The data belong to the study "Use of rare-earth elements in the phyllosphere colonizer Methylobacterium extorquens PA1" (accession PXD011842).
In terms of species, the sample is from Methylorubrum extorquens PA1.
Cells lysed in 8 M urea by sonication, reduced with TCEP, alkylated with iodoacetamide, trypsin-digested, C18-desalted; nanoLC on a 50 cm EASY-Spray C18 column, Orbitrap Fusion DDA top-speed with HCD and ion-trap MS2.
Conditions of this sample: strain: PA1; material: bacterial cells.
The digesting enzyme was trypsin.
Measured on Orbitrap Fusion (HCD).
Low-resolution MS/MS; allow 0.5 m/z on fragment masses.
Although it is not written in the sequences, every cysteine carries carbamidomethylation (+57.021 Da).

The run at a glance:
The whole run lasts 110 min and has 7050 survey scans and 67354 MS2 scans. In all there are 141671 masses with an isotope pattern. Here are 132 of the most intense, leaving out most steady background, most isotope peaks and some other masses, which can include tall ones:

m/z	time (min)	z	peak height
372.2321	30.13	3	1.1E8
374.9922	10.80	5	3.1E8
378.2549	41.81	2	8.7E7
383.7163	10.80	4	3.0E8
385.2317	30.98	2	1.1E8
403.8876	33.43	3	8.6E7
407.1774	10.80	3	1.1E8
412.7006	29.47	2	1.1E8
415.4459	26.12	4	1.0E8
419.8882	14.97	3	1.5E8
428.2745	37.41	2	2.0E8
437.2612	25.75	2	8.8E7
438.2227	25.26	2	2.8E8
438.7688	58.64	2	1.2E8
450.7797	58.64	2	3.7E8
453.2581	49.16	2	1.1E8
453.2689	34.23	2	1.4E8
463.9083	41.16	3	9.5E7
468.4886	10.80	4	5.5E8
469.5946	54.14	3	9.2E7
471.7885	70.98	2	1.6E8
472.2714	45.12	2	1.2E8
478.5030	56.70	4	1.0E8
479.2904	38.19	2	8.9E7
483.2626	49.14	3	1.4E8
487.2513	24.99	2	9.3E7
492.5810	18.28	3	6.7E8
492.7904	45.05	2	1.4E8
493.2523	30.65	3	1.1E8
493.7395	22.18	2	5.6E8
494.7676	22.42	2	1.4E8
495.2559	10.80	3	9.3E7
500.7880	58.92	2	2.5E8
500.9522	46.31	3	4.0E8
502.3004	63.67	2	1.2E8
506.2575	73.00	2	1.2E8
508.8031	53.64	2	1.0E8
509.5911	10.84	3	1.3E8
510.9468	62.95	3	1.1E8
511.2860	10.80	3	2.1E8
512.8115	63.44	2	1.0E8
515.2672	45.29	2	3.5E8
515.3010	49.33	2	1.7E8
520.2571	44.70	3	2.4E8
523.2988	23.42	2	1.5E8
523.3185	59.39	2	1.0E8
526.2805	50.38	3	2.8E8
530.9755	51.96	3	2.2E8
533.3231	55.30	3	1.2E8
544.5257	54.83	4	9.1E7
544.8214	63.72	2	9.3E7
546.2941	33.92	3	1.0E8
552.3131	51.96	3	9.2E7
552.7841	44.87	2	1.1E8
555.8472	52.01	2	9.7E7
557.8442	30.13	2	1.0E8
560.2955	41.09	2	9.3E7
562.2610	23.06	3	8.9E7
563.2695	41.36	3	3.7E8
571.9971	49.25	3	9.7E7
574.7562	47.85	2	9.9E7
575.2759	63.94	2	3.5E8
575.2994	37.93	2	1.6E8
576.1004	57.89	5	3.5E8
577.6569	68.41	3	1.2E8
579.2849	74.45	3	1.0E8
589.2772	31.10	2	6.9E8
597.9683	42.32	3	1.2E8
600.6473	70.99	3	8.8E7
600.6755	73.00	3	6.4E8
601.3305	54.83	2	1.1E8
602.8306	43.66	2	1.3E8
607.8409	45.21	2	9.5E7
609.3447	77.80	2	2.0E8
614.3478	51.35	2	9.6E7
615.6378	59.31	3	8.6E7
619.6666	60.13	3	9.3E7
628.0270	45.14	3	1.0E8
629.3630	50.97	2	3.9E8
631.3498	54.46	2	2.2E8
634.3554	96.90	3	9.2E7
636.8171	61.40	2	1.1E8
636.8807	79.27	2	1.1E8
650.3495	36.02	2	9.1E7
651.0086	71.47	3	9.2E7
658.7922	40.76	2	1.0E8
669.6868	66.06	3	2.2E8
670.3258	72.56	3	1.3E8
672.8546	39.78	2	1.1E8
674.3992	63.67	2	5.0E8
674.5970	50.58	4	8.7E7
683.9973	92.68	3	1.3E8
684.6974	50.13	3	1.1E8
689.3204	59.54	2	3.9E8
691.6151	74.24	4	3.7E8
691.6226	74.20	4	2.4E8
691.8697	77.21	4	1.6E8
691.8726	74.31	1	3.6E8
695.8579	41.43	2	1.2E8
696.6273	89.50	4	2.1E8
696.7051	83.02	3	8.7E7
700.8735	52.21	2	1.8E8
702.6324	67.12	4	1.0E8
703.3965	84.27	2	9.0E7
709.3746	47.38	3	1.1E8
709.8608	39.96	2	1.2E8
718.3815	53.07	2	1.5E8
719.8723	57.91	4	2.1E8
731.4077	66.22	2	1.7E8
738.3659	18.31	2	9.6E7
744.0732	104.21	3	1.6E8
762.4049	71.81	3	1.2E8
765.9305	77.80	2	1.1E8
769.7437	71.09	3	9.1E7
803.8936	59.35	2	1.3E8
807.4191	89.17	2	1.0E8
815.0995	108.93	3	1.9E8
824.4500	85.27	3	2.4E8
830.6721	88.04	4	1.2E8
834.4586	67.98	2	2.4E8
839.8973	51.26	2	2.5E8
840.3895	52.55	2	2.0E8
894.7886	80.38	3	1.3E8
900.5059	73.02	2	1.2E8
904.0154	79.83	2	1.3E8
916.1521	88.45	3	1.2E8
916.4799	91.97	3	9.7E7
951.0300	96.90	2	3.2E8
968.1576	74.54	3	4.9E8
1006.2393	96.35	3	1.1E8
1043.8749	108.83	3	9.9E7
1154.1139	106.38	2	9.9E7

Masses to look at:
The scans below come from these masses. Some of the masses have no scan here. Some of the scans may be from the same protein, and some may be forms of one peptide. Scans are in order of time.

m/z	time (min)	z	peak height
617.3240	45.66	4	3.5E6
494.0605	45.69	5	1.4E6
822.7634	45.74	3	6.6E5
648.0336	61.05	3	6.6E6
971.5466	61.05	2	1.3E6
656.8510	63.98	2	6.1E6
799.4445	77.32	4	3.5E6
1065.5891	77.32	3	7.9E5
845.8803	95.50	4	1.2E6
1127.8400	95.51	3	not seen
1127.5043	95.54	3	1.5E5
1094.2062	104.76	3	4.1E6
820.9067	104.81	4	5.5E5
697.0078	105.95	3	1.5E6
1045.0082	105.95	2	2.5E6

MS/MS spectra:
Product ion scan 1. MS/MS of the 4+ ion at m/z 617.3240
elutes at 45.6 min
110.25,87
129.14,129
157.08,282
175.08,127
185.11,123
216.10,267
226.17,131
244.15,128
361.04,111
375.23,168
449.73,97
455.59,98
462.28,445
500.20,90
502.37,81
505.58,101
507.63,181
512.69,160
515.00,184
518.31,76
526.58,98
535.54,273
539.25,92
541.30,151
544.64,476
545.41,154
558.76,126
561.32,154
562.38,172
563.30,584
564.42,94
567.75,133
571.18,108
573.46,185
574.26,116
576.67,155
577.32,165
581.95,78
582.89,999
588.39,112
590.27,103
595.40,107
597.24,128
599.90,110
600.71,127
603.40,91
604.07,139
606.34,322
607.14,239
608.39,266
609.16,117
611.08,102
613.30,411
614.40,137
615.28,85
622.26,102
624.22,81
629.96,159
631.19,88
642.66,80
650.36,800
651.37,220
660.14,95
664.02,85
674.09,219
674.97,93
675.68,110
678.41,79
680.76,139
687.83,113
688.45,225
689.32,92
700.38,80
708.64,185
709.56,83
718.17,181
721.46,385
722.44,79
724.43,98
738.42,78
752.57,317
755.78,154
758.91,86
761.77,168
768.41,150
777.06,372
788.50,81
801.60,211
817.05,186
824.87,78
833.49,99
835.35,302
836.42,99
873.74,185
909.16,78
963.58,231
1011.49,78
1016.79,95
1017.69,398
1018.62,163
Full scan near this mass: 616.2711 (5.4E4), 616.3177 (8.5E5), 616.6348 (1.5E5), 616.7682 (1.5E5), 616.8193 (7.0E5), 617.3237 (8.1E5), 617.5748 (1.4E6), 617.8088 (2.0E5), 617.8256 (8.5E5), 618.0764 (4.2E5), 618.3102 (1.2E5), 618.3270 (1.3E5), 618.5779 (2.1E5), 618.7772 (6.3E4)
Match: ALDKIFILHADHEQNASTSTVR
Certainty: very high, 99%
Not ruled out: none found
Protein: Citrate synthase (gltA, A0A1S1NWJ6, Methylorubrum extorquens)
Fragment assignments:
- y1, 175.08
- b2, 185.11
- y3, 375.23
- y4, 462.28
- y14³⁺, 518.31
- b9²⁺, 526.58
- b5, 541.30
- b14³⁺, 544.64
- y5, 563.30
- y5 isotope, 564.42
- b15³⁺, 582.89
- b16³⁺ or y11-H2O²⁺, 606.34
- y17³⁺, 642.66
- y6, 650.36
- y6 isotope, 651.37
- b12²⁺, 687.83
- b6, 688.45
- b6 isotope, 689.32
- y13²⁺, 708.64
- y7, 721.46
- y7 isotope, 722.44
- b13²⁺, 752.57
- y14²⁺, 777.06
- b7, 801.60
- y15²⁺, 833.49
- y8, 835.35
- y8 isotope, 836.42
- b15²⁺, 873.74
- b16²⁺, 909.16
- y9 or y17²⁺, 963.58

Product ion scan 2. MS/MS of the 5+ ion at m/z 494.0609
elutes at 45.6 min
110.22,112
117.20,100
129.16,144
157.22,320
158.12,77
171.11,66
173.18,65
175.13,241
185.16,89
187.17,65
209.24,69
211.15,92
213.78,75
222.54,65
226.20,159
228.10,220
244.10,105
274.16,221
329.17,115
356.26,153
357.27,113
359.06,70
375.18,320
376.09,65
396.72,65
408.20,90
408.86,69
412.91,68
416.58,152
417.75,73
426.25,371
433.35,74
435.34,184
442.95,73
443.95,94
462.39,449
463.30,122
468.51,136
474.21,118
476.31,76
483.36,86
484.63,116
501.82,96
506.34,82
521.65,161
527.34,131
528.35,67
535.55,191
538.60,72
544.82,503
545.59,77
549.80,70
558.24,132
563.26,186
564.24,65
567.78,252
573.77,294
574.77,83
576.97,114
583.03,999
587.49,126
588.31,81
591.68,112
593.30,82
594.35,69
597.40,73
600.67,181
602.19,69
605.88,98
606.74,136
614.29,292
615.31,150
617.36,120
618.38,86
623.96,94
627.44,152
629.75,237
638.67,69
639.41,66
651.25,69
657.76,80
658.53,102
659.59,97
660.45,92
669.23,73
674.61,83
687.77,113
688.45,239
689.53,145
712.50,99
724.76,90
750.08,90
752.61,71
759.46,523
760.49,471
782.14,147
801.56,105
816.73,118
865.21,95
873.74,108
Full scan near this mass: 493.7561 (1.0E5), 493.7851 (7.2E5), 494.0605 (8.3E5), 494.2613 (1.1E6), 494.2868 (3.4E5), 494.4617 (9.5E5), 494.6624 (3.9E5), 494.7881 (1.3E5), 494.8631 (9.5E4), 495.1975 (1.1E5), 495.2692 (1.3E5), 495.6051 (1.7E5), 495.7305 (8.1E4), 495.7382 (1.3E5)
The same neutral mass as scan 1, in a different charge state and at about the same time. Shared peaks include scan 1's b13²⁺, b14³⁺, b15²⁺, b15³⁺, y1, y3, y4 and y5.
Match: ALDKIFILHADHEQNASTSTVR
Certainty: very high, 99%
Not ruled out: none found
Protein: Citrate synthase (gltA, A0A1S1NWJ6, Methylorubrum extorquens)
Fragment assignments:
- a2, 157.22
- y1, 175.13
- b2, 185.16
- y2, 274.16
- y3, 375.18
- y3 isotope, 376.09
- y4, 462.39
- y4 isotope, 463.30
- b14³⁺, 544.82
- y5, 563.26
- y5 isotope, 564.24
- b15³⁺, 583.03
- b6, 688.45
- b13²⁺, 752.61
- b7, 801.56
- b15²⁺, 873.74

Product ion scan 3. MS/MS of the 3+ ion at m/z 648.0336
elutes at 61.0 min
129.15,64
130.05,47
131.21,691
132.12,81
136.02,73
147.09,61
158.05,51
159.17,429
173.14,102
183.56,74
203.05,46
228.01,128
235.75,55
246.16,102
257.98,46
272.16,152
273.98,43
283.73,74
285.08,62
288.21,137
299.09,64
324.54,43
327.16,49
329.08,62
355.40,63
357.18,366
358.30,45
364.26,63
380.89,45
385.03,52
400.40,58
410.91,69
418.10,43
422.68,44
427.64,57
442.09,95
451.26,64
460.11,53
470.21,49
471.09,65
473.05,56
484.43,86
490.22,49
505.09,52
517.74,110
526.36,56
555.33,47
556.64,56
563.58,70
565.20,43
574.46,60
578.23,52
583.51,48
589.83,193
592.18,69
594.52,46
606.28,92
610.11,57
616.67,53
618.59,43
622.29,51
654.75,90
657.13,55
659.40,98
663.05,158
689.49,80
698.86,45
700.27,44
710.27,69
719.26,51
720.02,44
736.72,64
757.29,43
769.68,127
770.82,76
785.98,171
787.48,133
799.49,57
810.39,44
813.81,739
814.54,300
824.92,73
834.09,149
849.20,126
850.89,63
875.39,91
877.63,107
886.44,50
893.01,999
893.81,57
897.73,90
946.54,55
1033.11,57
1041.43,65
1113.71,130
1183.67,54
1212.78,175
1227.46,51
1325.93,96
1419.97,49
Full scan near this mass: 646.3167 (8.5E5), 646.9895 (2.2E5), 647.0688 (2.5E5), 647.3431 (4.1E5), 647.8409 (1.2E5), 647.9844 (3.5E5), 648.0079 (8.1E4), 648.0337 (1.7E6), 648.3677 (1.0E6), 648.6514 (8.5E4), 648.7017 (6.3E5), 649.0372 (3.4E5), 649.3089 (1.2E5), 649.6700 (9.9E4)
Match: SASASTIIVGDKNVELPIK
Certainty: very high, 99%
Not ruled out: none found
Protein: Citrate synthase (gltA, A0A1S1NWJ6, Methylorubrum extorquens)
Fragment assignments:
- y1-H2O, 129.15
- a2, 131.21
- y1, 147.09
- b2, 159.17
- b3, 246.16
- y3, 357.18
- y3 isotope, 358.30
- y11²⁺, 606.28
- y12²⁺, 663.05
- y15²⁺, 813.81
- y16²⁺, 849.20
- y17²⁺, 893.01

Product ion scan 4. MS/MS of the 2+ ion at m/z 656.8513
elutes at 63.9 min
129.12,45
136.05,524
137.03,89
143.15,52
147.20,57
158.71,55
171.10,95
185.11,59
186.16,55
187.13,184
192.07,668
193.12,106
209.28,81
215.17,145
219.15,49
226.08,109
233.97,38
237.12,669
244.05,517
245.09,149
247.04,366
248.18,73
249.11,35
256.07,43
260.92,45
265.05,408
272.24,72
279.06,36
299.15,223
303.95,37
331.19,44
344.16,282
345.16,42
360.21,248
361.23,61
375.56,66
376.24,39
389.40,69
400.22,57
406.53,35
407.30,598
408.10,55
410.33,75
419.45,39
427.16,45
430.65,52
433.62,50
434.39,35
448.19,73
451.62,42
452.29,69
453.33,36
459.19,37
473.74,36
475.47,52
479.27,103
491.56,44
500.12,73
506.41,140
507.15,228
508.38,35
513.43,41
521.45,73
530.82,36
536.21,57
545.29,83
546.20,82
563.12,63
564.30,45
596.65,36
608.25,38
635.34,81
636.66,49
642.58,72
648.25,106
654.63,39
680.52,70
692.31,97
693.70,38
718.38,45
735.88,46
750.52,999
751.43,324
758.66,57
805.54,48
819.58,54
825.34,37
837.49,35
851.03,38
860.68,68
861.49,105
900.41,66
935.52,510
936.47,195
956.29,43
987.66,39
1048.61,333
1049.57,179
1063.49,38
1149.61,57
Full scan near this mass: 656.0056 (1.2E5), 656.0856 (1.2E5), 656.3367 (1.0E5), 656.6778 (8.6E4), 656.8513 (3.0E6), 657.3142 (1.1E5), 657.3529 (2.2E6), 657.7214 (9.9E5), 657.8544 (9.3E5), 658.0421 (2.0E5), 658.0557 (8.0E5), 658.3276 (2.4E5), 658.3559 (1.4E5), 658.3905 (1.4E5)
Match: YTIGQPFVYPK
Certainty: very high, 99%
Not ruled out: none found
Protein: Citrate synthase (gltA, A0A1S1NWJ6, Methylorubrum extorquens)
Fragment assignments:
- y1-H2O, 129.12
- y1, 147.20
- y2-H2O, 226.08
- a2, 237.12
- y2, 244.05
- b2-H2O, 247.04
- b2, 265.05
- b3-H2O, 360.21
- b3-H2O isotope, 361.23
- y3, 407.30
- y4, 506.41
- b5-H2O, 545.29
- y5-H2O, 635.34
- y6, 750.52
- y6 isotope, 751.43
- y7-NH3, 861.49
- y8, 935.52
- y8 isotope, 936.47
- y9, 1048.61
- y9 isotope, 1049.57

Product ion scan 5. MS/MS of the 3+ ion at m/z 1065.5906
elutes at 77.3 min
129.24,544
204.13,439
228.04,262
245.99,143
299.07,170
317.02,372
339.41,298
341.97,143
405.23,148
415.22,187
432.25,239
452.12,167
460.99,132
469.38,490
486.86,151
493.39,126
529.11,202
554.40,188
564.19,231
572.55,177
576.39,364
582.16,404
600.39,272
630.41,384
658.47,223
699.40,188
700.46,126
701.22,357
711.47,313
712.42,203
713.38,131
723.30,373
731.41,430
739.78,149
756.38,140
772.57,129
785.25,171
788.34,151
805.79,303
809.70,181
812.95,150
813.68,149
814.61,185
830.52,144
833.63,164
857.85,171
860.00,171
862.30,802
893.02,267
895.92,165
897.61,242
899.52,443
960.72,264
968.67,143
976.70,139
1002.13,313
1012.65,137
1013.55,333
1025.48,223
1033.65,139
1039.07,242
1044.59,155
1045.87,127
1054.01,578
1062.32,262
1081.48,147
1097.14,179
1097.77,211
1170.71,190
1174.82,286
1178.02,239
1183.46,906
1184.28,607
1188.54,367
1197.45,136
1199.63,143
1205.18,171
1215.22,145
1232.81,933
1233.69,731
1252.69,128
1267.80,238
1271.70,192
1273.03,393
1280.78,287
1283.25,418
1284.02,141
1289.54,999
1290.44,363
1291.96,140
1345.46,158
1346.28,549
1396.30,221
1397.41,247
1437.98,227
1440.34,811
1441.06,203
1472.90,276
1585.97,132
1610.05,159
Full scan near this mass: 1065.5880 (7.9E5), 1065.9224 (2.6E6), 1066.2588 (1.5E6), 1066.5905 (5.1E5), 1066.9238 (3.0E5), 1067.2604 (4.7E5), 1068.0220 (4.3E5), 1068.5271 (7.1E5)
Relative to scan 3, this peptide measures about 1252.67 Da heavier. Recurring here: scan 3's b3. Shifted by that mass, divided by the ion's charge: scan 3's y3 to 1610.05 (y16 here), y11²⁺ to 1232.81 (y24²⁺ here), y12²⁺ to 1289.54 (y25²⁺ here).
Match: SASASTIIVGDKNVELPIKTGTIGPDVVDIGK
Certainty: very high, 99%
Not ruled out: none found
Protein: Citrate synthase (gltA, A0A1S1NWJ6, Methylorubrum extorquens)
Fragment assignments:
- y2, 204.13
- b3-H2O, 228.04
- b3, 245.99
- b4, 317.02
- y4-NH3, 415.22
- y4, 432.25
- b7-H2O, 600.39
- y6, 630.41
- b8, 731.41
- y16²⁺, 805.79
- b9, 830.52
- y17²⁺, 862.30
- y9, 899.52
- y10, 1012.65
- b20²⁺, 1013.55
- y21²⁺, 1097.14
- y12, 1170.71
- y23²⁺, 1183.46
- y24²⁺, 1232.81
- y13, 1271.70
- b26²⁺, 1283.25
- y25²⁺, 1289.54
- y27²⁺, 1396.30
- b15, 1472.90
- b16, 1585.97
- y16, 1610.05

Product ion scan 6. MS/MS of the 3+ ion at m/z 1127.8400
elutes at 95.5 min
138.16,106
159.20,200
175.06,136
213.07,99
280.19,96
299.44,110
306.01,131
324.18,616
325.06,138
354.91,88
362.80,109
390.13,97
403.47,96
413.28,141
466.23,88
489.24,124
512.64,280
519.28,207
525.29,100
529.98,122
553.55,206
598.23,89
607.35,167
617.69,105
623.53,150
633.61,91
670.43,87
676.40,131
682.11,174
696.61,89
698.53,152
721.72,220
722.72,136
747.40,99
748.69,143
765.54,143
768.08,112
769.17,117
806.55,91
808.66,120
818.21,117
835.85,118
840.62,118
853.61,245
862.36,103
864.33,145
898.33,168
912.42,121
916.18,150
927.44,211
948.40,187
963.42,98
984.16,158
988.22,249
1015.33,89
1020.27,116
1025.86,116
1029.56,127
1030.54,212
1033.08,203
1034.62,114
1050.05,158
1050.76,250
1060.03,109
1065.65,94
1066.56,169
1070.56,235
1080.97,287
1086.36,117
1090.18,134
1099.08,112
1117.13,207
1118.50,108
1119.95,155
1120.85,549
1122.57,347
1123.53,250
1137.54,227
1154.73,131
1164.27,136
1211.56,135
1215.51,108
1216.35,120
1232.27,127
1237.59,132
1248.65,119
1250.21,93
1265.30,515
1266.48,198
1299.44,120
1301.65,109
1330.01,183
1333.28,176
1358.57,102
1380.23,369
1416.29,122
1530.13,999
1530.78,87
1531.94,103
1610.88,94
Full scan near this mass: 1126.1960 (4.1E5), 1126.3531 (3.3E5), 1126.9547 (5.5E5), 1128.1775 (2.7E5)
Match: DAHPMAVMVACVGALSAFYHDSTDISDESQR with an M+1 precursor
Certainty: very high, 98%
Not ruled out: none found
Protein: Citrate synthase (gltA, A0A1S1NWJ6, Methylorubrum extorquens)
Fragment assignments:
- a2, 159.20
- y1, 175.06
- b3, 324.18
- b10²⁺, 512.64
- y4, 519.28
- b6, 623.53
- b13²⁺, 670.43
- b8, 853.61
- y19²⁺, 1050.05
- b21²⁺, 1122.57
- y10, 1137.54
- y22²⁺, 1215.51
- b16, 1610.88

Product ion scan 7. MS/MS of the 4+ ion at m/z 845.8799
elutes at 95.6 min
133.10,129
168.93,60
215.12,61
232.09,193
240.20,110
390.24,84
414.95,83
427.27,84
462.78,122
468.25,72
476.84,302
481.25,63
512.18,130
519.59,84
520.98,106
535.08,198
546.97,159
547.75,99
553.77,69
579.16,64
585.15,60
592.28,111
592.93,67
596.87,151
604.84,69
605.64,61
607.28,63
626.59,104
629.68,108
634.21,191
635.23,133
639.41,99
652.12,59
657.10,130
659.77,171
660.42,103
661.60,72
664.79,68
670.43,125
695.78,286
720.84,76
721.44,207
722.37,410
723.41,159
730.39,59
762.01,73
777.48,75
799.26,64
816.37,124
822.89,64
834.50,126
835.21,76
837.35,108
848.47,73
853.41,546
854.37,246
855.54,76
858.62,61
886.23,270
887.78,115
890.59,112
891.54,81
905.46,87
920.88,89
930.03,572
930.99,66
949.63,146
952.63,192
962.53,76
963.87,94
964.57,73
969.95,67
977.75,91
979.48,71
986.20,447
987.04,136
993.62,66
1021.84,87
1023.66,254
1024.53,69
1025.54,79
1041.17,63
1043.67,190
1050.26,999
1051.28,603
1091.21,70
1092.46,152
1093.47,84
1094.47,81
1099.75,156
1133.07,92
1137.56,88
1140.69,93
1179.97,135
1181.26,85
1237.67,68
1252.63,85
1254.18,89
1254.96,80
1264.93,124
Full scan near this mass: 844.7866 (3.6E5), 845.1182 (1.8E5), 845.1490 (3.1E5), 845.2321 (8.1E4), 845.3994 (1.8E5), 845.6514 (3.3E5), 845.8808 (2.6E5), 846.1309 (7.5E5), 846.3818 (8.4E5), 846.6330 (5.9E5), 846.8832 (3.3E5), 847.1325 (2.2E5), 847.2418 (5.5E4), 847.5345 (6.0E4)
Match: DAHPMAVMVACVGALSAFYHDSTDISDESQR
Certainty: very high, 99%
Not ruled out: none found
Protein: Citrate synthase (gltA, A0A1S1NWJ6, Methylorubrum extorquens)
Fragment assignments:
- y3, 390.24
- b8²⁺, 427.27
- b9²⁺, 476.84
- b11²⁺, 592.28
- y5, 634.21
- b13²⁺, 670.43
- y6, 721.44
- b7, 722.37
- b7 isotope, 723.41
- y7-H2O, 816.37
- y7, 834.50
- b8, 853.41
- b8 isotope, 854.37
- y15²⁺, 886.23
- y8, 949.63
- b9, 952.63
- y17²⁺, 986.20
- y18²⁺, 1021.84
- b10, 1023.66
- b10 isotope, 1024.53
- y19-H2O²⁺, 1041.17
- y19²⁺, 1050.26
- y20²⁺, 1099.75
- y10, 1137.56
- y21²⁺, 1179.97
- y11, 1252.63
- y23²⁺, 1264.93

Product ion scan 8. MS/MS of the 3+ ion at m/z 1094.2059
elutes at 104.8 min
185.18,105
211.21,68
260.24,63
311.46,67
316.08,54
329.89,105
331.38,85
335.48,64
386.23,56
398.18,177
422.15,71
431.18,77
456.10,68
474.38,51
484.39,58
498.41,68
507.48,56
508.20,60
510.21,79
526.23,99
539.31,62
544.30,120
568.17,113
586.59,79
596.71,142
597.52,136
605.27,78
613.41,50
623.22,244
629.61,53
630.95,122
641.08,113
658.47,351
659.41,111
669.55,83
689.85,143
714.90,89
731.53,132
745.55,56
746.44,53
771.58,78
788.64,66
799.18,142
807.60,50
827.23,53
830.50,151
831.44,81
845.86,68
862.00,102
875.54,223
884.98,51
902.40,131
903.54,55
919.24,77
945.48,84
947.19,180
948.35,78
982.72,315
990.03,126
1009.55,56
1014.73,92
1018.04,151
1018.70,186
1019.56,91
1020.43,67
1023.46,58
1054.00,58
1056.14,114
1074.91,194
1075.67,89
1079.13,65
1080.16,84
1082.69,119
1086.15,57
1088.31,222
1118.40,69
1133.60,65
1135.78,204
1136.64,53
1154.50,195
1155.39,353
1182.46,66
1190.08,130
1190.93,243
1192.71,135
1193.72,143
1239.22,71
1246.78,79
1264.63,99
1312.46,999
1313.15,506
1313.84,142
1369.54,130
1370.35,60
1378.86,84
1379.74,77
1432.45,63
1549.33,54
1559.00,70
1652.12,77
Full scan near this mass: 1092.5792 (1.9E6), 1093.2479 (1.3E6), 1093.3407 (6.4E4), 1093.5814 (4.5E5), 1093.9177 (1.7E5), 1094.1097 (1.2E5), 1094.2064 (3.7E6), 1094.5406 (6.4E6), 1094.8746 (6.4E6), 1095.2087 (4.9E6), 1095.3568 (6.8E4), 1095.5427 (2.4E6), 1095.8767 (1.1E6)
Match: LAGSSGANPFACIAAGIACLWGPAHGGANEAALK
Certainty: very high, 99%
Not ruled out: none found
Protein: Citrate synthase (gltA, A0A1S1NWJ6, Methylorubrum extorquens)
Fragment assignments:
- b2, 185.18
- y2, 260.24
- b8²⁺, 329.89
- y3, 331.38
- b5-H2O, 398.18
- y10²⁺, 484.39
- b7-H2O, 526.23
- b7, 544.30
- b8, 658.47
- b8 isotope, 659.41
- y9, 830.50
- y9 isotope, 831.44
- y17²⁺, 862.00
- y26³⁺, 875.54
- b10, 902.40
- b10 isotope, 903.54
- y19²⁺, 947.19
- y20²⁺, 982.72
- y21²⁺, 1018.04
- y22²⁺, 1074.91
- p-H2O³⁺, 1088.31
- b12, 1133.60
- y12, 1135.78
- y12 isotope, 1136.64
- y23²⁺, 1154.50
- y24²⁺, 1190.08
- y13, 1192.71
- b13, 1246.78
- y26²⁺, 1312.46
- y27²⁺, 1369.54
- y14, 1378.86
- y14 isotope, 1379.74

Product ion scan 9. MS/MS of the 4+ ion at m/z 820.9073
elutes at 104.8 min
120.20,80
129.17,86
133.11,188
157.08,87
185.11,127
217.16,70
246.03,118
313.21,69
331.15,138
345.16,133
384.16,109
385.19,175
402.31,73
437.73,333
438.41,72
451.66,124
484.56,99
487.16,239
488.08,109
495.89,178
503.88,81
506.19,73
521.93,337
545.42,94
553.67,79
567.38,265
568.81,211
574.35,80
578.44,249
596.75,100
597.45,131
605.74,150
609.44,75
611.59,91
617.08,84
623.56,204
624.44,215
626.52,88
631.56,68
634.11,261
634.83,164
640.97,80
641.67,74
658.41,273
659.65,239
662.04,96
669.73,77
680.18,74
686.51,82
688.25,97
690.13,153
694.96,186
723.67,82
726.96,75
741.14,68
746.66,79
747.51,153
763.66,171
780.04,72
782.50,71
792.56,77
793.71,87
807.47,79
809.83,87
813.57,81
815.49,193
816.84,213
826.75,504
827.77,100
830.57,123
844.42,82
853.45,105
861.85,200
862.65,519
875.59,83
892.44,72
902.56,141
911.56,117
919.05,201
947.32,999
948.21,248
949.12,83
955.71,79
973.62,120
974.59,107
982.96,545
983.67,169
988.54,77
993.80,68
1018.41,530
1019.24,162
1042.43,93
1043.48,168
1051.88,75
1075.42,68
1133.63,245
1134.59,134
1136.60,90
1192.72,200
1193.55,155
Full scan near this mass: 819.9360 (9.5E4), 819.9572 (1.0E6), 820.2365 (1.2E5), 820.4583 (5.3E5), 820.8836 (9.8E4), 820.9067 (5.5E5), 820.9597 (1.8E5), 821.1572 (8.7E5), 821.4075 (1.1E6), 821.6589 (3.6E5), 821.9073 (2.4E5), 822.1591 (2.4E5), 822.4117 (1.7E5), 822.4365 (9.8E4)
The same neutral mass as scan 8, in a different charge state and at about the same time. The peaks in common include that scan's y3, y9, y10²⁺, y13, y17²⁺, y19²⁺, y20²⁺ and y21²⁺.
Match: LAGSSGANPFACIAAGIACLWGPAHGGANEAALK
Certainty: very high, 99%
Not ruled out: none found
Protein: Citrate synthase (gltA, A0A1S1NWJ6, Methylorubrum extorquens)
Fragment assignments:
- imm. F, 120.20
- y1-H2O, 129.17
- b2, 185.11
- y3-H2O, 313.21
- y3, 331.15
- y4, 402.31
- y10²⁺, 484.56
- b8, 658.41
- y14²⁺, 690.13
- y15²⁺, 746.66
- b17²⁺, 780.04
- b18²⁺, 815.49
- y16²⁺, 826.75
- y9, 830.57
- y17²⁺, 861.85
- b10, 902.56
- y19²⁺, 947.32
- b11, 973.62
- y20²⁺, 982.96
- y21²⁺, 1018.41
- b12, 1133.63
- b12 isotope, 1134.59
- y13, 1192.72
- y13 isotope, 1193.55

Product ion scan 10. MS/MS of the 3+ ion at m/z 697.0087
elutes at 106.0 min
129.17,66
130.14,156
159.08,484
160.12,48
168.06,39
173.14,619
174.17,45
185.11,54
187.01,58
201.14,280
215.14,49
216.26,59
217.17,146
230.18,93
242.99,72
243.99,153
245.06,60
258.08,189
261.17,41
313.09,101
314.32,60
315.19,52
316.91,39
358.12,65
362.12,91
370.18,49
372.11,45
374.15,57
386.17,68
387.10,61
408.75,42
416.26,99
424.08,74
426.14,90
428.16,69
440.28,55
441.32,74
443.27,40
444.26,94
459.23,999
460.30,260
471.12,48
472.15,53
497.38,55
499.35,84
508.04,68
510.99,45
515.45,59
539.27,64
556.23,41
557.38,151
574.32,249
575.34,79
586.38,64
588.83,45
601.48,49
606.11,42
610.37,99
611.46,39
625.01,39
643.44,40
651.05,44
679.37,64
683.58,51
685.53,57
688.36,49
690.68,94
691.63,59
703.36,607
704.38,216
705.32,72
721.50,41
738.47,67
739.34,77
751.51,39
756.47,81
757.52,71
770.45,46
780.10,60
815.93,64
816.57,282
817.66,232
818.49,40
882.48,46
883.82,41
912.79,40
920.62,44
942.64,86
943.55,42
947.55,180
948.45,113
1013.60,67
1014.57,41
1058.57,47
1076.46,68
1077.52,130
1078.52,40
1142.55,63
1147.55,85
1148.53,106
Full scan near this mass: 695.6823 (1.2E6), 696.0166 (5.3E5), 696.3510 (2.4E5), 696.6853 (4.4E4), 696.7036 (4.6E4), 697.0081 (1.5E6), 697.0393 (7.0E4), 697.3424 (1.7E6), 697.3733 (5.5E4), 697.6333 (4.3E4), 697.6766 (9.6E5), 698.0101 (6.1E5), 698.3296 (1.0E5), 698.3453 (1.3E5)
Match: TVGWIAQWAEMIEDPSQK
Certainty: very high, 99%
Not ruled out: none found
Protein: Citrate synthase (gltA, A0A1S1NWJ6, Methylorubrum extorquens)
Fragment assignments:
- y1-NH3, 130.14
- imm. W, 159.08
- a2, 173.14
- b2, 201.14
- a3 or y4²⁺, 230.18
- y3, 362.12
- a4, 416.26
- y4-H2O, 441.32
- b4, 444.26
- y4, 459.23
- y4 isotope, 460.30
- b5, 557.38
- y5, 574.32
- y5 isotope, 575.34
- b6-H2O, 610.37
- b6-H2O isotope, 611.46
- y6, 703.36
- y6 isotope, 704.38
- b7-H2O, 738.47
- b7, 756.47
- b14²⁺, 815.93
- b8, 942.64
- b8 isotope, 943.55
- y8, 947.55
- y8 isotope, 948.45
- b9, 1013.60
- b9 isotope, 1014.57
- y9, 1076.46
- b10, 1142.55
- y10, 1147.55

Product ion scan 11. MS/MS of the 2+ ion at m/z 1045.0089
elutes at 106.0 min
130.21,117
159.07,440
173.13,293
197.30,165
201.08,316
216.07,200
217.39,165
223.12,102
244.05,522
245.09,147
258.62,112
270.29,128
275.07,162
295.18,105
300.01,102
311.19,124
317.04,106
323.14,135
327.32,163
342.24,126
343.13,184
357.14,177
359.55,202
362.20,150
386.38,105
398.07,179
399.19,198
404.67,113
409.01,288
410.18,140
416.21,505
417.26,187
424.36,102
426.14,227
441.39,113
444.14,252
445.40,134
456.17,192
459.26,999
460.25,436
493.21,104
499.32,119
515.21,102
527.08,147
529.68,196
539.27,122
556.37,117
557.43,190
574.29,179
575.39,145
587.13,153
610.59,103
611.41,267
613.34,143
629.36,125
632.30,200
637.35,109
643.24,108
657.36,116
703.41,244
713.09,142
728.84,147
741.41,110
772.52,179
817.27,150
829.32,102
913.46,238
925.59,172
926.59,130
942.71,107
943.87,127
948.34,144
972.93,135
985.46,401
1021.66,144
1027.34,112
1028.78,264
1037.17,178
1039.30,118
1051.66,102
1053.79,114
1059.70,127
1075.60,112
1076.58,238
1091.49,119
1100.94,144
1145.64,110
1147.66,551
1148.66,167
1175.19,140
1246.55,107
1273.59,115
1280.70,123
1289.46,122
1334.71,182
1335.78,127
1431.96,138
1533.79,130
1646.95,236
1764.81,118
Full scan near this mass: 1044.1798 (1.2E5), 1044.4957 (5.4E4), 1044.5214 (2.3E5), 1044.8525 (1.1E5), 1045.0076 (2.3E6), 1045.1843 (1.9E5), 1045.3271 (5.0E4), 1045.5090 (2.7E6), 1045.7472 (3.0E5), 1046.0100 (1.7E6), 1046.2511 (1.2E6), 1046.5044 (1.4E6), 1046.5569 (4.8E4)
The same neutral mass as scan 10, in a different charge state and at about the same time. Shared peaks include that scan's b5, b8, y3, y4, y5, y6, y9 and y10.
Match: TVGWIAQWAEMIEDPSQK
Certainty: very high, 99%
Not ruled out: none found
Protein: Citrate synthase (gltA, A0A1S1NWJ6, Methylorubrum extorquens)
Fragment assignments:
- y1-NH3, 130.21
- imm. W, 159.07
- a2, 173.13
- b2, 201.08
- y2, 275.07
- y3, 362.20
- a4, 416.21
- y4-H2O, 441.39
- b4, 444.14
- y4, 459.26
- b5-H2O, 539.27
- y5-H2O, 556.37
- b5, 557.43
- y5, 574.29
- y6, 703.41
- b8-NH3, 925.59
- b8-NH3 isotope, 926.59
- b8, 942.71
- y17-H2O²⁺ or a9, 985.46
- y9, 1076.58
- y10, 1147.66
- y10 isotope, 1148.66
- b11, 1273.59

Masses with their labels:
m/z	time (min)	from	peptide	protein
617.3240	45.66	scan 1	ALDKIFILHADHEQNASTSTVR	gltA
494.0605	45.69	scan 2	ALDKIFILHADHEQNASTSTVR	gltA
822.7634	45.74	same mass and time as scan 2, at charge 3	ALDKIFILHADHEQNASTSTVR	gltA
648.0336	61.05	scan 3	SASASTIIVGDKNVELPIK	gltA
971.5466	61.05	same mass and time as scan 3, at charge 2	SASASTIIVGDKNVELPIK	gltA
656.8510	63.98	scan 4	YTIGQPFVYPK	gltA
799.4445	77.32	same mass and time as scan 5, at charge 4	SASASTIIVGDKNVELPIKTGTIGPDVVDIGK	gltA
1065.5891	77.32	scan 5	SASASTIIVGDKNVELPIKTGTIGPDVVDIGK	gltA
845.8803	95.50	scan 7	DAHPMAVMVACVGALSAFYHDSTDISDESQR	gltA
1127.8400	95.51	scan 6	DAHPMAVMVACVGALSAFYHDSTDISDESQR with an M+1 precursor	gltA
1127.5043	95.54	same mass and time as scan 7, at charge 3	DAHPMAVMVACVGALSAFYHDSTDISDESQR	gltA
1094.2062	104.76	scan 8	LAGSSGANPFACIAAGIACLWGPAHGGANEAALK	gltA
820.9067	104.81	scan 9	LAGSSGANPFACIAAGIACLWGPAHGGANEAALK	gltA
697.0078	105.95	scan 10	TVGWIAQWAEMIEDPSQK	gltA
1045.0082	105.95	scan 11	TVGWIAQWAEMIEDPSQK	gltA

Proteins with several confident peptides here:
- Scans 1, 2, 3, 4, 5, 6, 7, 8, 9, 10 and 11: 7 peptides of Citrate synthase (gltA, A0A1S1NWJ6, Methylorubrum extorquens). These scans cover residues 2-33, 128-158, 179-189, 219-274 and 389-406 of its 429 residues.